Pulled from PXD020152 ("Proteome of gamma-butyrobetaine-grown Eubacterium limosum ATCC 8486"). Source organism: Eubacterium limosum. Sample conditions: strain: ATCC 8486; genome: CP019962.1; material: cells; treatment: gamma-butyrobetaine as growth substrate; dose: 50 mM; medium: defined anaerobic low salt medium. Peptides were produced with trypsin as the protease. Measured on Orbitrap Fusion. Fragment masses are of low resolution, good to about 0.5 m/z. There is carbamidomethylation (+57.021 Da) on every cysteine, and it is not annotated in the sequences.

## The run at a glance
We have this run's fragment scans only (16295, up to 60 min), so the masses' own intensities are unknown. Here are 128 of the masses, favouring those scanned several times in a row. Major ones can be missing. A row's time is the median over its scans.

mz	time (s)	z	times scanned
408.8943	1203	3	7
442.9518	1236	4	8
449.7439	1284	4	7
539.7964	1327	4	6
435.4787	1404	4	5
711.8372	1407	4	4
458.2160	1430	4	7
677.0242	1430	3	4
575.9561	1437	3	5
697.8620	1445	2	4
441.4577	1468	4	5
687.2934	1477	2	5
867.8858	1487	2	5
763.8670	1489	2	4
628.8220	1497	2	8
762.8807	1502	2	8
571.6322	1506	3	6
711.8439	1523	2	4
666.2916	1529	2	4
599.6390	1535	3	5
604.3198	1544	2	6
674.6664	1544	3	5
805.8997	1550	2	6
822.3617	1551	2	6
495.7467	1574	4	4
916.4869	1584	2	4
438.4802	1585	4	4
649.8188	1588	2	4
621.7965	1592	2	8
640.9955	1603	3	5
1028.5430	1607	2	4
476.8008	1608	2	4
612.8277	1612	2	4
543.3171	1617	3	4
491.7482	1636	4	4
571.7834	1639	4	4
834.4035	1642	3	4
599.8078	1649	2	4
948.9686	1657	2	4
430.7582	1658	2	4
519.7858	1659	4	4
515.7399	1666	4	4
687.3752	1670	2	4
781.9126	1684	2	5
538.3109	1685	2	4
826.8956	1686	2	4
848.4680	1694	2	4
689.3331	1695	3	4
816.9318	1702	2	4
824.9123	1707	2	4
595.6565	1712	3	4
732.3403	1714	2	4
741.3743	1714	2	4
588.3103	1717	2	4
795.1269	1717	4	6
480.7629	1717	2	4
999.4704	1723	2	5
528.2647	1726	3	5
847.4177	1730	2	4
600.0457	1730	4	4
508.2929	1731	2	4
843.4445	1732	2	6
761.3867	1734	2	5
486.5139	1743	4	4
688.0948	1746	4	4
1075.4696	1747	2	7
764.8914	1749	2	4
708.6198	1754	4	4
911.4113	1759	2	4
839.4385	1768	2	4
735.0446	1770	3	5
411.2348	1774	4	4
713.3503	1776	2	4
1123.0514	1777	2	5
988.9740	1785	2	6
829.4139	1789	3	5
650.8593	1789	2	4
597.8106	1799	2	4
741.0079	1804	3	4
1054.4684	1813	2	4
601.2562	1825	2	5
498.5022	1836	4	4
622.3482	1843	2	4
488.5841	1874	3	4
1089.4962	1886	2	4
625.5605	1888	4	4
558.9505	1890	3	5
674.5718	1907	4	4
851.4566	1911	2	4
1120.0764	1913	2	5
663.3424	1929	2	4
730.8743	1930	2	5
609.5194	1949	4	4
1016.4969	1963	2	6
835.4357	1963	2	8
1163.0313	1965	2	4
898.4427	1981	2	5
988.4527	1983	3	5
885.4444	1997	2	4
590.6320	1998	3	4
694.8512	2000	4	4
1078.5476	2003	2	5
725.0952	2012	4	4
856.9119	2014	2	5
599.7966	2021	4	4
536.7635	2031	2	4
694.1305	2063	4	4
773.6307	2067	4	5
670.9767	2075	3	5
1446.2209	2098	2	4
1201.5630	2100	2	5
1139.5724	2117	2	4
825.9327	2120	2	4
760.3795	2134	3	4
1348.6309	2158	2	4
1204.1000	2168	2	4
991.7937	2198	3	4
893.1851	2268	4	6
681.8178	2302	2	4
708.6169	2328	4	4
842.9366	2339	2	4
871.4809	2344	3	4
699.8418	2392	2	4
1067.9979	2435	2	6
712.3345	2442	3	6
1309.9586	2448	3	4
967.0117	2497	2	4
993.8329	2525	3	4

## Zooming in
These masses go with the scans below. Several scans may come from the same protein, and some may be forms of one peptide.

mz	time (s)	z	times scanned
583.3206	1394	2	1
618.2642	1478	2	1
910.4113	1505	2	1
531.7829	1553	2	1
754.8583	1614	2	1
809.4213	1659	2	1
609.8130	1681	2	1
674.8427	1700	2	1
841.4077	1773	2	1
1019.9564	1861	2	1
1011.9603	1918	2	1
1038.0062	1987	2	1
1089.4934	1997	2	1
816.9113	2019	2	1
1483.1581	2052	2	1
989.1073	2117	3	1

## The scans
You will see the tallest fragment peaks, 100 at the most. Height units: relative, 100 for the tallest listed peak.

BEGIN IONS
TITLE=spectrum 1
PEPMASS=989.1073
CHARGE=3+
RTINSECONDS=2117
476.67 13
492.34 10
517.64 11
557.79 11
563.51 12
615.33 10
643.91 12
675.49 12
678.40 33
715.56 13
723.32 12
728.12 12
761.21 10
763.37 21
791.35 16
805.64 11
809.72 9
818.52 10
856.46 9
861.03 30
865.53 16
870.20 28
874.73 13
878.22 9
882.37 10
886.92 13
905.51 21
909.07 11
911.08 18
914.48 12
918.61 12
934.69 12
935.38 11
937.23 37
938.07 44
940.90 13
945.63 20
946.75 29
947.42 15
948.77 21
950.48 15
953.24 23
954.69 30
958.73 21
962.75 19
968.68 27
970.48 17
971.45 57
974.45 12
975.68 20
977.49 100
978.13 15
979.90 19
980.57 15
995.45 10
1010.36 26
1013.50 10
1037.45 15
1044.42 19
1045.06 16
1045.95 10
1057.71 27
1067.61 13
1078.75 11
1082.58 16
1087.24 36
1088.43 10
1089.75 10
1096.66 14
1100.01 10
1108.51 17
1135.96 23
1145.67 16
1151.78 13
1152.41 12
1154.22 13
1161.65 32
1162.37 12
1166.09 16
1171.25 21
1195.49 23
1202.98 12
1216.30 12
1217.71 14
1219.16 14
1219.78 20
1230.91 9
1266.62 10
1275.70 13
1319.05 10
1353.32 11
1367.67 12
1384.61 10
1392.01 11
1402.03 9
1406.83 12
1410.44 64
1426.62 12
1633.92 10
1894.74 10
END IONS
Ranked matches:
1. GGDVSVEAYTDTASGEMVNSGFLN(+0.98)GMEVK | high, 95%
Assigned peaks:
y6	678.40
y7	791.35
b9	878.22
y8	938.07
y9	995.45
y20++	1044.42
y10	1082.58
y22++	1161.65
b12	1195.49
b13 or y24-H2O++	1266.62
y24++	1275.70
y25++	1319.05
b15 or b28++	1410.44
y13	1426.62

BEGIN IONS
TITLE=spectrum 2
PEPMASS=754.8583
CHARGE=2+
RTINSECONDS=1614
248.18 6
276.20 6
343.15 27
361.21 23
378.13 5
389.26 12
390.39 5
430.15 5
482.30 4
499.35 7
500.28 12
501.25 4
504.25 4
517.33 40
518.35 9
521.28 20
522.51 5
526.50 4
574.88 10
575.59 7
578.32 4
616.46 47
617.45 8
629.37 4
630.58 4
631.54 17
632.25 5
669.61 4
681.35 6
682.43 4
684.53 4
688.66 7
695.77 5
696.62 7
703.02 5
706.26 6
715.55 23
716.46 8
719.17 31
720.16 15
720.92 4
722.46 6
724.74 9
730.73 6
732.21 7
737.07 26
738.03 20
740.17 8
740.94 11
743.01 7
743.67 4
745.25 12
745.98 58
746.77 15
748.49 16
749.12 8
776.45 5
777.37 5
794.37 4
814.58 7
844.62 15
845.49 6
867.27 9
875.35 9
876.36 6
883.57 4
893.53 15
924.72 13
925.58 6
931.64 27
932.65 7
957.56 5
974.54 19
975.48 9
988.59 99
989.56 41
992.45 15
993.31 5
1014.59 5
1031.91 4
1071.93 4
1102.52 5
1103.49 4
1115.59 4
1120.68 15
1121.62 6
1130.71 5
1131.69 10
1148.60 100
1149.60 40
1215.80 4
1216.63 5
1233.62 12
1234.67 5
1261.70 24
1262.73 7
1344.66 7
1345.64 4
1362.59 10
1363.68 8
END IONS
Ranked matches:
1. CSICGSEVVQLEK | very high, 99%
Assigned peaks:
b2	248.18
y2	276.20
b3-H2O	343.15
b3	361.21
y3	389.26
y4-H2O	499.35
y4-NH3	500.28
y4-NH3 M+1	501.25
y4	517.33
y4 M+1	518.35
b4	521.28
y10++	574.88
b5	578.32
y5	616.46
y5 M+1	617.45
y11++	631.54
y6	715.55
y6 M+1	716.46
precursor-H2O++	745.98
b7-H2O	776.45
b7	794.37
y7	844.62
y7 M+1	845.49
b8-H2O	875.35
b8-H2O M+1	876.36
b8	893.53
y8	931.64
y8 M+1	932.65
b9-H2O	974.54
b9-H2O M+1	975.48
y9	988.59
y9 M+1	989.56
b9	992.45
b9 M+1	993.31
b10-H2O	1102.52
b10	1120.68
b10 M+1	1121.62
y10-H2O	1130.71
y10-NH3	1131.69
y10	1148.60
y10 M+1	1149.60
b11-NH3	1216.63
b11	1233.62
b11 M+1	1234.67
y11	1261.70
y11 M+1	1262.73
b12-H2O	1344.66
b12	1362.59
b12 M+1	1363.68

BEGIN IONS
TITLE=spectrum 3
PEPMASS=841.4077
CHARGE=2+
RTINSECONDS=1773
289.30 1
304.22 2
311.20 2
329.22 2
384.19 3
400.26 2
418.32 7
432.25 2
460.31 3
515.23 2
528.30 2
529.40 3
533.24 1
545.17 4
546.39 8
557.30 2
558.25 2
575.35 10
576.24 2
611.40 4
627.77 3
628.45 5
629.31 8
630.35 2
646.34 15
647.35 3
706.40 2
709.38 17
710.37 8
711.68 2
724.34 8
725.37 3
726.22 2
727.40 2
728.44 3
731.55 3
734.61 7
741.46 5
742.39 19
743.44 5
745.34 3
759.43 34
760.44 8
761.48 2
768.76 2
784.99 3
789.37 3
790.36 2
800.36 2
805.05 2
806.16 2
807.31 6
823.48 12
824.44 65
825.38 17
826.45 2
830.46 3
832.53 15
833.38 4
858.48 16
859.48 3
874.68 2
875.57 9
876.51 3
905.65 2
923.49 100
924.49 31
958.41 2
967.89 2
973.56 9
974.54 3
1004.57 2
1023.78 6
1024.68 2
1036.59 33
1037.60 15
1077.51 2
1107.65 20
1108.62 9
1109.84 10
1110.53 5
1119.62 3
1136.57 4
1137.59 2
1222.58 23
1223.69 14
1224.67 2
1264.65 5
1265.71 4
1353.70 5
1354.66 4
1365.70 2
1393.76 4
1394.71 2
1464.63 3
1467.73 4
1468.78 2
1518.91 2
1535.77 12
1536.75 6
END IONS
Ranked matches:
1. ITNMDAIVDYQEAAK | very high, 99%
Assigned peaks:
b3	329.22
y4	418.32
a4	432.25
b4	460.31
y5-NH3	529.40
y5	546.39
b5-H2O	557.30
b5	575.35
b5 M+1	576.24
b6-H2O	628.45
b6-NH3	629.31
b6-NH3 M+1	630.35
b6	646.34
b6 M+1	647.35
y6	709.38
y6 M+1	710.37
b7-H2O	741.46
b7-NH3	742.39
b7-NH3 M+1	743.44
b7	759.43
b7 M+1	760.44
y14++	784.99
y7	824.44
y7 M+1	825.38
a8	830.46
precursor-H2O++	832.53
b8	858.48
b8 M+1	859.48
y8	923.49
y8 M+1	924.49
b9	973.56
b9 M+1	974.54
y9	1036.59
y9 M+1	1037.60
y10	1107.65
y10 M+1	1108.62
b10-NH3	1119.62
b10	1136.57
b10 M+1	1137.59
y11	1222.58
y11 M+1	1223.69
b11	1264.65
b11 M+1	1265.71
y12	1353.70
y12 M+1	1354.66
b12	1393.76
b12 M+1	1394.71
b13	1464.63
y13	1467.73
y13 M+1	1468.78
b14	1535.77
b14 M+1	1536.75

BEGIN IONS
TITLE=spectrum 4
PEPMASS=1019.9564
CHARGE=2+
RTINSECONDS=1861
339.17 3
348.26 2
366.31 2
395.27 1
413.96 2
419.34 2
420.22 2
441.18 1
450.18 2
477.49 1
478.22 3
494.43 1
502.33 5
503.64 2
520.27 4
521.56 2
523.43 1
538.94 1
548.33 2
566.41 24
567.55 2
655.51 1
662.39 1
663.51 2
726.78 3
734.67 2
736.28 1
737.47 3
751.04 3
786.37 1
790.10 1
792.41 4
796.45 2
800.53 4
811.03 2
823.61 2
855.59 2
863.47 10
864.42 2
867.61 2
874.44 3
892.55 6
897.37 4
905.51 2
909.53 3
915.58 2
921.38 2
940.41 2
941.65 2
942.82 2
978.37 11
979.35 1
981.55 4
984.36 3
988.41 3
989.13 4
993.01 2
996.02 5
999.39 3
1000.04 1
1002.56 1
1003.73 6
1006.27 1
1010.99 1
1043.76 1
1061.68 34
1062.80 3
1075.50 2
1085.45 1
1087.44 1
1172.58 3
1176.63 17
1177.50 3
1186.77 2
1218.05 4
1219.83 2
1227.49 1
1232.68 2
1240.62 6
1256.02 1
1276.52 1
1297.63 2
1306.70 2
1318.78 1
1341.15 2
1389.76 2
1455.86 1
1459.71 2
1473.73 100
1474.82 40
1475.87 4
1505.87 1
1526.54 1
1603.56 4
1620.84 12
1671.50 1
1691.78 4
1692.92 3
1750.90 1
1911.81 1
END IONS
Ranked matches:
1. M(+15.99)AEAFPAEDPGDAADVFAAK | high, 95%
Assigned peaks:
b3	348.26
b5-H2O	548.33
b5	566.41
b5 M+1	567.55
y15++	737.47
y8	792.41
b8	863.47
b8 M+1	864.42
b9	978.37
b9 M+1	979.35
y11	1061.68
y11 M+1	1062.80
y12	1176.63
y12 M+1	1177.50
b14	1389.76
y15	1473.73
y15 M+1	1474.82
b16	1603.56
y16	1620.84
y17	1691.78
y17 M+1	1692.92

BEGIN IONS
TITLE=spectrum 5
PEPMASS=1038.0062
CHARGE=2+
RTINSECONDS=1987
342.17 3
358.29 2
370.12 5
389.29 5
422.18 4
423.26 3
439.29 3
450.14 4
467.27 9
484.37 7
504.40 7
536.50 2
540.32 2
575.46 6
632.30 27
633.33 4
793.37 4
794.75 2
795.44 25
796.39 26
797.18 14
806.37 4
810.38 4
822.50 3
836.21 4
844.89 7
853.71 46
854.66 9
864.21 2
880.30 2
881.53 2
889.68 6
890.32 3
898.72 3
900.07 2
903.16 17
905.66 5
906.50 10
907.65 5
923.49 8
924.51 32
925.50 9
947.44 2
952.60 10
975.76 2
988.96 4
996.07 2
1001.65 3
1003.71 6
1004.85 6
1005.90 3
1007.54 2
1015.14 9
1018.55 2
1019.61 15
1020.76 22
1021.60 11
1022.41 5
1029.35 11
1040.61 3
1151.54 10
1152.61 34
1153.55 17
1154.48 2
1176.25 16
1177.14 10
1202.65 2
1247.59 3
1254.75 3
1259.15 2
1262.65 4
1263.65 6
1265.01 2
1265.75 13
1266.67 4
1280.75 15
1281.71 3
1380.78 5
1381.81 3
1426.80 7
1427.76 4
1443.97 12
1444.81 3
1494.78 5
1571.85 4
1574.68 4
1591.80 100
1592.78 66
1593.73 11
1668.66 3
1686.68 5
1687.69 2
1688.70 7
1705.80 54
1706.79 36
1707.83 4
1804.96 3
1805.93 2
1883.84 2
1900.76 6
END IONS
Ranked matches:
1. GNVVNPNDIIDEYGADTLR | very high, 99%
Assigned peaks:
a4	342.17
b4	370.12
y3	389.29
b5-NH3	467.27
b5	484.37
y4	504.40
y5	575.46
y6	632.30
b8-NH3	793.37
y7	795.44
y14++	796.39
b8	810.38
y15++	853.71
y16++	903.16
b9-NH3 or y8-H2O	906.50
b9	923.49
y8	924.51
y8 M+1	925.50
y17++	952.60
b10-H2O	1018.55
b10-NH3	1019.61
precursor-H2O++	1029.35
b11	1151.54
y10	1152.61
y10 M+1	1153.55
y11-H2O	1247.59
b12-H2O	1262.65
b12-NH3	1263.65
y11	1265.75
y11 M+1	1266.67
b12	1280.75
b12 M+1	1281.71
y12	1380.78
y12 M+1	1381.81
b13-NH3	1426.80
b13-NH3 M+1	1427.76
y13	1494.78
b15	1571.85
y14-NH3	1574.68
y14	1591.80
y14 M+1	1592.78
b16-H2O	1668.66
b16	1686.68
b16 M+1	1687.69
y15	1705.80
y15 M+1	1706.79
y16	1804.96
y16 M+1	1805.93
b18-NH3	1883.84
b18	1900.76

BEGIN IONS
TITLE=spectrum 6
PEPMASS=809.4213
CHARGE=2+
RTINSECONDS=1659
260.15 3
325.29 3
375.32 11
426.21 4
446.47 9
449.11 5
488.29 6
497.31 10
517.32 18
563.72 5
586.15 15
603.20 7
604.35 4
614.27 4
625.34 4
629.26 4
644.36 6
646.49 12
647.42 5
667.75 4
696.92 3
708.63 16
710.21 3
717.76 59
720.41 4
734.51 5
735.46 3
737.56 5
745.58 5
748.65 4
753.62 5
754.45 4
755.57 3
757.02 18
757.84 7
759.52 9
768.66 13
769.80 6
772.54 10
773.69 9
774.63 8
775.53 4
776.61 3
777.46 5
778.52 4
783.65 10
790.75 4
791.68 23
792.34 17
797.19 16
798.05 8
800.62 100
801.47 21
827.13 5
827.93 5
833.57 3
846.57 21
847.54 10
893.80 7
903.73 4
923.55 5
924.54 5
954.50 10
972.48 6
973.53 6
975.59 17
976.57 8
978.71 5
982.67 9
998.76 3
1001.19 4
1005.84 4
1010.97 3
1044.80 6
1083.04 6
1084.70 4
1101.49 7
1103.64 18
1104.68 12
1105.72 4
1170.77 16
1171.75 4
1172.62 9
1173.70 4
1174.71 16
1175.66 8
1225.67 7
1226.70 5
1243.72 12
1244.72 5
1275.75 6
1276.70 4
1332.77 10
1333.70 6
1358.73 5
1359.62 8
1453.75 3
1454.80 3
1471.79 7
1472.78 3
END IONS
Ranked matches:
1. ALTGTAQESLEAADIK | very high, 99%
Assigned peaks:
b4-H2O	325.29
y3	375.32
y4	446.47
b6-H2O	497.31
y5	517.32
b7-H2O	625.34
y6	646.49
y6 M+1	647.42
y14-H2O++	708.63
y14++	717.76
y7	759.52
b8	772.54
precursor-H2O++	800.62
y8	846.57
y8 M+1	847.54
b10-H2O	954.50
y9	975.59
y9 M+1	976.57
b11-NH3	1084.70
y10	1103.64
y10 M+1	1104.68
b12	1172.62
b12 M+1	1173.70
y11	1174.71
y11 M+1	1175.66
b13-H2O	1225.67
b13	1243.72
b13 M+1	1244.72
y12	1275.75
y12 M+1	1276.70
y13	1332.77
y13 M+1	1333.70
b14	1358.73
b15-H2O	1453.75
b15	1471.79
b15 M+1	1472.78

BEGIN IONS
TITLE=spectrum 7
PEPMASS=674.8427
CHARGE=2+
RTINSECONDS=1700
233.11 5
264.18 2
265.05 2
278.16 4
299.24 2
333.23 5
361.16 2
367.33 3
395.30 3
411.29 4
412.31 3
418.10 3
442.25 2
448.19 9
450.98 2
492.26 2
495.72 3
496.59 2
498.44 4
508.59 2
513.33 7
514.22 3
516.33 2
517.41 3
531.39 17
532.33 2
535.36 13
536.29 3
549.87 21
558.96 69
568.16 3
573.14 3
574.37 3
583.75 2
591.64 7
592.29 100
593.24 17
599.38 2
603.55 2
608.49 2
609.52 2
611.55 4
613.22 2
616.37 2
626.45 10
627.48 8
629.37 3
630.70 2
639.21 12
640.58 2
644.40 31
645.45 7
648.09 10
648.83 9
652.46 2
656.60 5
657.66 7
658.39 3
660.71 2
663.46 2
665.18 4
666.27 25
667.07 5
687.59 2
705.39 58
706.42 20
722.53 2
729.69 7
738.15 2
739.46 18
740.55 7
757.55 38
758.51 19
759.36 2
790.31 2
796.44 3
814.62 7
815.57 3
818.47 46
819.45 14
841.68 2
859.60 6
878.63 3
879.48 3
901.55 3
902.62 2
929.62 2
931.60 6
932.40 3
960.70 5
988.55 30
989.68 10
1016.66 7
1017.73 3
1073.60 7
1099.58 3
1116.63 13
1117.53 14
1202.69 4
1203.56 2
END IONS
Ranked matches:
1. TMQGLILGSDGEK | very high, 99%
Assigned peaks:
b2	233.11
b3	361.16
y4	448.19
b5-H2O	513.33
b5	531.39
b5 M+1	532.33
y5	535.36
y5 M+1	536.29
y11-H2O++	549.87
y11++	558.96
y6	592.29
y6 M+1	593.24
b6-H2O	626.45
b6	644.40
b6 M+1	645.45
y7	705.39
y7 M+1	706.42
b7-H2O	739.46
b7	757.55
b7 M+1	758.51
b8-H2O	796.44
b8	814.62
b8 M+1	815.57
y8	818.47
y8 M+1	819.45
b9	901.55
y9	931.60
y9 M+1	932.40
y10	988.55
y10 M+1	989.68
b10	1016.66
b10 M+1	1017.73
b11	1073.60
y11-NH3	1099.58
y11	1116.63
b12	1202.69
b12 M+1	1203.56

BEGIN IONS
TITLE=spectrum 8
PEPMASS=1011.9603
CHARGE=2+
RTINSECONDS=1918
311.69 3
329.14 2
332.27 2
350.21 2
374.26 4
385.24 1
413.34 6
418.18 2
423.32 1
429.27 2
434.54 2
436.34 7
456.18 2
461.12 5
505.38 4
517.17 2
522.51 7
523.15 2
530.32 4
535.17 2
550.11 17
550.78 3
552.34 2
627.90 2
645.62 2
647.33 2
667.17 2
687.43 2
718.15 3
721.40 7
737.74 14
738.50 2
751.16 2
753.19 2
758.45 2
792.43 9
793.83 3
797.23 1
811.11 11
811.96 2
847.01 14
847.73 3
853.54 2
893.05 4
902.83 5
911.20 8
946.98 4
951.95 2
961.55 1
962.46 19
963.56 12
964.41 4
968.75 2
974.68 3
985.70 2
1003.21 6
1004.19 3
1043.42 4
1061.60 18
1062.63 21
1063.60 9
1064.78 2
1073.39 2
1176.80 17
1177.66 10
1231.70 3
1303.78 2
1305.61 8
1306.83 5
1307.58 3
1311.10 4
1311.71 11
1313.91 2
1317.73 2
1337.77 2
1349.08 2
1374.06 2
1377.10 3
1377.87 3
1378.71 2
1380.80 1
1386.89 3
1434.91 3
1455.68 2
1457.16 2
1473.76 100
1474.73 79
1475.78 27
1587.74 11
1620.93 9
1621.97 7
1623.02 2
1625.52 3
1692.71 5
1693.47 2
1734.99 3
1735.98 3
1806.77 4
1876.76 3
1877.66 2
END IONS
Against scan 4, this peptide measures about 15.99 Da lighter. Shared peaks include scan 4's y8, y11, y12, y15, y15++ and y16. Shifted by that mass: scan 4's b5 to 550.11, b9 to 962.46, b16 to 1587.74.
Ranked matches:
1. MAEAFPAEDPGDAADVFAAK | very high, 99%
Assigned peaks:
y4	436.34
b5	550.11
b6	647.33
y7	721.40
y15++	737.74
y8	792.43
y16++	811.11
y18++	911.20
b9	962.46
b9 M+1	963.56
precursor-H2O++	1003.21
y11	1061.60
y12	1176.80
y12 M+1	1177.66
b12	1231.70
y13	1305.61
y15-H2O	1455.68
y15	1473.76
y15 M+1	1474.73
b16	1587.74
y16	1620.93
y16 M+1	1621.97
b19	1876.76
b19 M+1	1877.66

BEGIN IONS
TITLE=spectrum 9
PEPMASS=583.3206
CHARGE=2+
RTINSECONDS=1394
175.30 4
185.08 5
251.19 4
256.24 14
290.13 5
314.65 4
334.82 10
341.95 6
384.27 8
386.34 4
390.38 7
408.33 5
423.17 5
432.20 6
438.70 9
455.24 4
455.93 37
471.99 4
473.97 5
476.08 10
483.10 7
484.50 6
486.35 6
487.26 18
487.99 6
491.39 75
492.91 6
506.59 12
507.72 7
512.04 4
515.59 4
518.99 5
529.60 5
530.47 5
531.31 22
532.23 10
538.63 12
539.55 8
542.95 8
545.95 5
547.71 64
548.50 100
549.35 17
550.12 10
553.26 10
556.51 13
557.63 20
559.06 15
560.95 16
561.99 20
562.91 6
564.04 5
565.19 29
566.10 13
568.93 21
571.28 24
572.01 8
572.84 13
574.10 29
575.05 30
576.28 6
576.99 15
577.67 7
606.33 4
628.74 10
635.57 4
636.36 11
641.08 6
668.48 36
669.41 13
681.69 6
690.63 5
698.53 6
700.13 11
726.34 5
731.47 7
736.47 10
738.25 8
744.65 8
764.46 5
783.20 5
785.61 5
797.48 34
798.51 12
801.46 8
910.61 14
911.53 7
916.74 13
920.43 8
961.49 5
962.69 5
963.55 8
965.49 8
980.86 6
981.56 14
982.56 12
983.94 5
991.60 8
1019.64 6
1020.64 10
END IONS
Ranked matches:
1. AIALEHENIR | very high, 99%
Assigned peaks:
y1	175.30
b3	256.24
y5++	334.82
y3-H2O	384.27
y7++	455.93
y8++	491.39
y4	531.31
y4 M+1	532.23
y9++	547.71
y5	668.48
y5 M+1	669.41
a7	736.47
b7	764.46
y6	797.48
y6 M+1	798.51
y7	910.61
y7 M+1	911.53
y8-H2O or a9	963.55
y8	981.56
b9	991.60

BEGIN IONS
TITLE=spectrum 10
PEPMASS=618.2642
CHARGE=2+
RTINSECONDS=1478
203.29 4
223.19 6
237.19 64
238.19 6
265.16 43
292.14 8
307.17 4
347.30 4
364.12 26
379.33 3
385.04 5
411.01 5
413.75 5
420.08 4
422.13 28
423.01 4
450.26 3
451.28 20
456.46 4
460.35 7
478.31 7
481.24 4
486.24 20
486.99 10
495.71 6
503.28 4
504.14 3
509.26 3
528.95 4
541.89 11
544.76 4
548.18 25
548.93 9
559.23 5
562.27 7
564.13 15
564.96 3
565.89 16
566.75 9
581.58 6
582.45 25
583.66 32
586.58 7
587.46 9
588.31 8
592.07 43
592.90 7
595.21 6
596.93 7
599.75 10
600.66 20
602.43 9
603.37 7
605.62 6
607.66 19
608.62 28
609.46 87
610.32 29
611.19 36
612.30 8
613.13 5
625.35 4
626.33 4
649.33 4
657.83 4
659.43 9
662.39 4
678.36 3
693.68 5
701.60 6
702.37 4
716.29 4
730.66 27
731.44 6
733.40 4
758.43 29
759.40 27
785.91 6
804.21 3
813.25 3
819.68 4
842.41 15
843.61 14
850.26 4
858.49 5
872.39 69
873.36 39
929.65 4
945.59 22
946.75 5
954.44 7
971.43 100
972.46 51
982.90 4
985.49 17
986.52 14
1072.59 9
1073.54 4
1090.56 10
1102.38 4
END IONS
Ranked matches:
1. TYVNFCSGCK | very high, 99%
Assigned peaks:
a2	237.19
b2	265.16
y2	307.17
y3 or b3	364.12
a4	450.26
y4	451.28
b4-H2O	460.35
b4	478.31
y8++	486.24
precursor-H2O++	609.46
y5	611.19
y5 M+1	612.30
b5	625.35
y6	758.43
y7	872.39
y7 M+1	873.36
y8-NH3	954.44
y8	971.43
y8 M+1	972.46

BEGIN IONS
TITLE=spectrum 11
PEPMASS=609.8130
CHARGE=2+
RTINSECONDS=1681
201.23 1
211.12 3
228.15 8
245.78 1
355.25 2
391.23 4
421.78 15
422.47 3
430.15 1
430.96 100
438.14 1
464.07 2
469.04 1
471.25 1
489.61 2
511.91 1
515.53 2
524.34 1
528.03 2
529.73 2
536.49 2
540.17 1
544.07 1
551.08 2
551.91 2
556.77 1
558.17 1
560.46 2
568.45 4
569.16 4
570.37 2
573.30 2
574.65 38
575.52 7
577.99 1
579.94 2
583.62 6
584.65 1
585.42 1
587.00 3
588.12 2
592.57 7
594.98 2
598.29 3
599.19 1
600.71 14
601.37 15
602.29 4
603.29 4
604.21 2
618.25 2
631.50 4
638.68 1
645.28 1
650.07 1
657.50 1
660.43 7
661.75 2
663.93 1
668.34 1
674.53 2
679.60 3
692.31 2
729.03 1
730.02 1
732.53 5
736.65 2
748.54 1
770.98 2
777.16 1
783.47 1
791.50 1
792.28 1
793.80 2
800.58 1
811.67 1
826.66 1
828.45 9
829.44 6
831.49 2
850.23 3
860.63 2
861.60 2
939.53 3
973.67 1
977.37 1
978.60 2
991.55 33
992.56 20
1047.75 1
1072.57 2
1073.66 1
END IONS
Ranked matches:
1. VQYGGYSAFVK | very high, 99%
Assigned peaks:
b2-NH3	211.12
b2	228.15
b3	391.23
precursor-H2O++	600.71
y8	828.45
y8 M+1	829.44
y9	991.55
y9 M+1	992.56
b10	1072.57
b10 M+1	1073.66

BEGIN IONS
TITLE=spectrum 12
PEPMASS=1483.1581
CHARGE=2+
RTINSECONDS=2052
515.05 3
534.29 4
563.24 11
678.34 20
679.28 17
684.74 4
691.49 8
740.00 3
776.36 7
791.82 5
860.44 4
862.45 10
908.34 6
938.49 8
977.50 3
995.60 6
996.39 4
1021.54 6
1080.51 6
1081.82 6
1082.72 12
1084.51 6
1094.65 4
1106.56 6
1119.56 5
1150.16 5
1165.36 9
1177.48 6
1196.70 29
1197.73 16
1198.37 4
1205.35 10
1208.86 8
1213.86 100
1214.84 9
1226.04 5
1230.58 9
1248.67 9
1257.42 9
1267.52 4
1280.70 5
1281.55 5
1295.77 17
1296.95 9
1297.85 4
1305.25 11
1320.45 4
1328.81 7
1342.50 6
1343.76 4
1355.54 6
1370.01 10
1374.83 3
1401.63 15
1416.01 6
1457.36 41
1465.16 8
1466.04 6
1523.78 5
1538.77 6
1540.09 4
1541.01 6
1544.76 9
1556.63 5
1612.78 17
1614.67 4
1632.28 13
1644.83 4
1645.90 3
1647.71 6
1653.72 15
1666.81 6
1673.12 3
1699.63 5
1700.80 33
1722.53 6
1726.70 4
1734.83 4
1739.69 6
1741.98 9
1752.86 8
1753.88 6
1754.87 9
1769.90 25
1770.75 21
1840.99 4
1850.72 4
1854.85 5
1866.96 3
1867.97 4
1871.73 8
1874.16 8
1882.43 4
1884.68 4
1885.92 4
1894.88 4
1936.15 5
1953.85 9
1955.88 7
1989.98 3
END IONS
Same neutral mass as scan 1, at another charge. The peaks in common include scan 1's y6, y8, y9 and y10.
Ranked matches:
1. GGDVSVEAYTDTASGEMVNSGFLN(+0.98)GMEVK | high, 95%
Assigned peaks:
y5	563.24
y6	678.34
b9-H2O	860.44
y8	938.49
y9-H2O	977.50
y9	995.60
y10	1082.72
b11	1094.65
b12-H2O	1177.48
y11	1196.70
y11 M+1	1197.73
b13-H2O	1248.67
y12	1295.77
y12 M+1	1296.95
y14-NH3	1538.77
y15	1612.78
b18	1769.90
y18-NH3	1854.85
b19-NH3	1866.96
b19-NH3 M+1	1867.97
b20-NH3	1953.85

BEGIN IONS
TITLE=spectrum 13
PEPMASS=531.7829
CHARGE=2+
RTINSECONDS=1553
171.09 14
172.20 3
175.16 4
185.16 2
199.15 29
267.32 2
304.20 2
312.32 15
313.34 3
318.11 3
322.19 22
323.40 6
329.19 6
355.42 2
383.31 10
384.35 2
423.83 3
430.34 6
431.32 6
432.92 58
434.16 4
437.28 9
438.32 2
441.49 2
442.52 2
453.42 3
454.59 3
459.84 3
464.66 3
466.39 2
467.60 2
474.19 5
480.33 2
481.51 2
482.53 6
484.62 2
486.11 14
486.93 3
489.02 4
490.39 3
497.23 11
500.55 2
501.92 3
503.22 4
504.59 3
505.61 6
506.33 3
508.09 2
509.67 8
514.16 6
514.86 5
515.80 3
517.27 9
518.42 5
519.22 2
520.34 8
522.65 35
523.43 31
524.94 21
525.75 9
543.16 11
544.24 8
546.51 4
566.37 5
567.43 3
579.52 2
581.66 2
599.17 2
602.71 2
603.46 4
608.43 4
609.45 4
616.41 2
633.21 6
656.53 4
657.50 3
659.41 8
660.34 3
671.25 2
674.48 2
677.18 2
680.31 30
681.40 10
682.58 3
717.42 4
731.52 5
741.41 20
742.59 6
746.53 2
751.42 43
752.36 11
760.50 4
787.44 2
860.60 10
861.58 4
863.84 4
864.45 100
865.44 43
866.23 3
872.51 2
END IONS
Ranked matches:
1. VVLANEDFR | very high, 99%
Assigned peaks:
a2	171.09
y1	175.16
b2	199.15
y2-H2O	304.20
b3	312.32
y2	322.19
b4	383.31
b4 M+1	384.35
y7++	432.92
y3	437.28
y3 M+1	438.32
b5-NH3	480.33
b5	497.23
precursor-H2O++	522.65
y4	566.37
b6-H2O	608.43
b6-NH3	609.45
y5	680.31
y5 M+1	681.40
b7	741.41
b7 M+1	742.59
y6	751.42
y6 M+1	752.36
y7	864.45
y7 M+1	865.44

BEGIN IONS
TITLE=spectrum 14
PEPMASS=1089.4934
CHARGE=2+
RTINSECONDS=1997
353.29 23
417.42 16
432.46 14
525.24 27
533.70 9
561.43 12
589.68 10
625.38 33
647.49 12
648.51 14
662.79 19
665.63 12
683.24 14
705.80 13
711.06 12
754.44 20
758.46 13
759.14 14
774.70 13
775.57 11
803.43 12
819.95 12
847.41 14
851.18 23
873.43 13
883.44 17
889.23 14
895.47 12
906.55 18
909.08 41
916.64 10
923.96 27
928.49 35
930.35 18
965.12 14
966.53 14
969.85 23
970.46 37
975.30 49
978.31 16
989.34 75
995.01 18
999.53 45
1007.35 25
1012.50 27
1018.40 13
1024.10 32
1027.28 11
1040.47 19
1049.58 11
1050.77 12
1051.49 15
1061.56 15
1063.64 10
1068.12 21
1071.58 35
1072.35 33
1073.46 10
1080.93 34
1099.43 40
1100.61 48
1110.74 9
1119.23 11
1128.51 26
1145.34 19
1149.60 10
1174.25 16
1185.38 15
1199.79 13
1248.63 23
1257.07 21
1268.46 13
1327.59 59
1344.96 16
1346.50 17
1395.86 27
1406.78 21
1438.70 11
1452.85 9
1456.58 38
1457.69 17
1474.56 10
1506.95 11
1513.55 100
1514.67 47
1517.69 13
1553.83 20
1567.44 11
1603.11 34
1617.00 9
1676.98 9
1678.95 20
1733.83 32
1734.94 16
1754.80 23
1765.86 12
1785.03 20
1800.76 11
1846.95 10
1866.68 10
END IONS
Ranked matches:
1. MTVIGYGEDISEEETETFK | very high, 99%
Assigned peaks:
y5	625.38
y6	754.44
y7	883.44
y16++	923.96
b9	966.53
y8	1012.50
y18++	1024.10
b10-H2O	1061.56
precursor-H2O++	1080.93
y9	1099.43
y11	1327.59
y12	1456.58
y12 M+1	1457.69
y13	1513.55
y13 M+1	1514.67
b14	1553.83
y15	1733.83
y15 M+1	1734.94
b16-H2O	1765.86
y16	1846.95

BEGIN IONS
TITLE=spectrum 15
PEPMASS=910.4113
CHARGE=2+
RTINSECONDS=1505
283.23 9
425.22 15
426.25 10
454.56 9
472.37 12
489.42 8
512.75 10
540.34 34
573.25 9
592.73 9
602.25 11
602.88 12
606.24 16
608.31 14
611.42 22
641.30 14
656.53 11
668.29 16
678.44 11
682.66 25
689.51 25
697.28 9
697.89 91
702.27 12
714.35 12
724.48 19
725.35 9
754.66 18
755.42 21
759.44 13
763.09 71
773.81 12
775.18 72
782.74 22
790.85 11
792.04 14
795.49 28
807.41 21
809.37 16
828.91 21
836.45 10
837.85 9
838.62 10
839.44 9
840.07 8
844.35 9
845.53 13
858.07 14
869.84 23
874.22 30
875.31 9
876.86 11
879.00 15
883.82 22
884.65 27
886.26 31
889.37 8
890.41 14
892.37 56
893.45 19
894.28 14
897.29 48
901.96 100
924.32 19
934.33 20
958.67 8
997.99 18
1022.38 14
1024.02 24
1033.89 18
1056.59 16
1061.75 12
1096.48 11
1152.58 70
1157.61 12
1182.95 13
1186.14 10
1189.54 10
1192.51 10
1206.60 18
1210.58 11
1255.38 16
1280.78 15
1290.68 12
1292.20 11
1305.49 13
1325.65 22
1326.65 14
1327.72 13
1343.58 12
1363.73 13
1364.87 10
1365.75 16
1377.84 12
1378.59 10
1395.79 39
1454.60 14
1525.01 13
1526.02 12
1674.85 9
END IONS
Ranked matches:
1. YFDNKNDQALADYDK | very high, 99%
Assigned peaks:
a2	283.23
y3	425.22
b3	426.25
y4 or b4	540.34
y5	611.42
b5	668.29
y12++	697.89
y6	724.48
y6 M+1	725.35
y13++	755.42
y7	795.49
b7	897.29
b9	1096.48
y10	1152.58
y11 or b11	1280.78
b12	1395.79

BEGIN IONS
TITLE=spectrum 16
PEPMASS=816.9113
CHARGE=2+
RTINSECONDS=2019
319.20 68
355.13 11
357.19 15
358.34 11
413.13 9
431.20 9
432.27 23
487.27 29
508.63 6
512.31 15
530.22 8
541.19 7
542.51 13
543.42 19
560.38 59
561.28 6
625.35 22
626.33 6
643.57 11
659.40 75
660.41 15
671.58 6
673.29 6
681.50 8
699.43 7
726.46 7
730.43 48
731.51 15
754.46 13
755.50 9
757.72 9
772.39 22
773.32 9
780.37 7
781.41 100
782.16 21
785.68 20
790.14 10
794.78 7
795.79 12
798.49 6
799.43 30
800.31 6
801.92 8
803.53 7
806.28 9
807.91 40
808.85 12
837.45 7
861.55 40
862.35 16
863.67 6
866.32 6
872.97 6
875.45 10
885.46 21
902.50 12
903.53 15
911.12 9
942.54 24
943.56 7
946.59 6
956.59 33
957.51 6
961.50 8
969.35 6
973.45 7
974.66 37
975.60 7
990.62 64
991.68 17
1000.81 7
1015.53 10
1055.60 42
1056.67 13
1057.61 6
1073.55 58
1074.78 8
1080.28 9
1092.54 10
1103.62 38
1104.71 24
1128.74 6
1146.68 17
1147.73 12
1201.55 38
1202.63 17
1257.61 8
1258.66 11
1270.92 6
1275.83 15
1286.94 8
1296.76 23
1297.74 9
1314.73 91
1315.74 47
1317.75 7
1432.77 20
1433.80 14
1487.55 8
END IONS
Ranked matches:
1. TVDDVIEMAVQIN(+0.98)GK | high, 85%
Assigned peaks:
y3	319.20
b4-H2O	413.13
b4	431.20
y4	432.27
b5-H2O	512.31
b5	530.22
y5-NH3 or y10-H2O++	543.42
y5	560.38
y5 M+1	561.28
b6-H2O	625.35
y6	659.40
y6 M+1	660.41
y7	730.43
y7 M+1	731.51
b7-H2O	754.46
b7	772.39
b7 M+1	773.32
precursor-H2O++	807.91
y8	861.55
y8 M+1	862.35
a8	875.45
b8-H2O	885.46
b8	903.53
a9	946.59
y9-NH3	973.45
y9	990.62
y9 M+1	991.68
b10-H2O	1055.60
b10-H2O M+1	1056.67
b10	1073.55
y10	1103.62
y10 M+1	1104.71
b11	1201.55
y11	1202.63
b12-H2O	1296.76
b12-H2O M+1	1297.74
b12	1314.73
b12 M+1	1315.74
y12	1317.75
y13	1432.77
y13 M+1	1433.80

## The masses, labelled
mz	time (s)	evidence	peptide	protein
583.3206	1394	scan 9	AIALEHENIR	leuS
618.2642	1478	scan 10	TYVNFCSGCK	leuS
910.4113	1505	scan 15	YFDNKNDQALADYDK	leuS
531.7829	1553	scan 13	VVLANEDFR	leuS
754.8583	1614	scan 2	CSICGSEVVQLEK	leuS
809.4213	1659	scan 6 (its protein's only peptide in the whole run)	ALTGTAQESLEAADIK	MoaD/ThiS family protein (A0AAC9W291) (rests on one peptide)
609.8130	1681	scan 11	VQYGGYSAFVK	Flavodoxin family protein (A0ABT5UMN2)
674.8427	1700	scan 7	TMQGLILGSDGEK	leuS
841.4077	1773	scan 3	ITNMDAIVDYQEAAK	leuS
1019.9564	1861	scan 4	M(+15.99)AEAFPAEDPGDAADVFAAK	Zinc-ribbon domain-containing protein (A0ABT5ULK7)
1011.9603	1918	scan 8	MAEAFPAEDPGDAADVFAAK	Zinc-ribbon domain-containing protein (A0ABT5ULK7)
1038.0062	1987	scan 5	GNVVNPNDIIDEYGADTLR	leuS
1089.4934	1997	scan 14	MTVIGYGEDISEEETETFK	Flavodoxin family protein (A0ABT5UMN2)
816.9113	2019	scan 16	TVDDVIEMAVQIN(+0.98)GK	leuS
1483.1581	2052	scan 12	GGDVSVEAYTDTASGEMVNSGFLN(+0.98)GMEVK	leuS
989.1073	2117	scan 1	GGDVSVEAYTDTASGEMVNSGFLN(+0.98)GMEVK	leuS

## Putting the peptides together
- Scans 1, 2, 3, 5, 7, 9, 10, 12, 13, 15 and 16: 10 peptides of Leucine--tRNA ligase (leuS, A0ABT5UUW2). These scans cover residues 154-172, 176-188, 274-288, 365-393, 508-522, 569-581, 587-605, 738-752 and 770-779 of its 803 residues.
- Scans 11 and 14: 2 peptides of Flavodoxin family protein (PTZ04_07980, A0ABT5UMN2). These scans cover residues 76-86 and 119-137 of its 171 residues.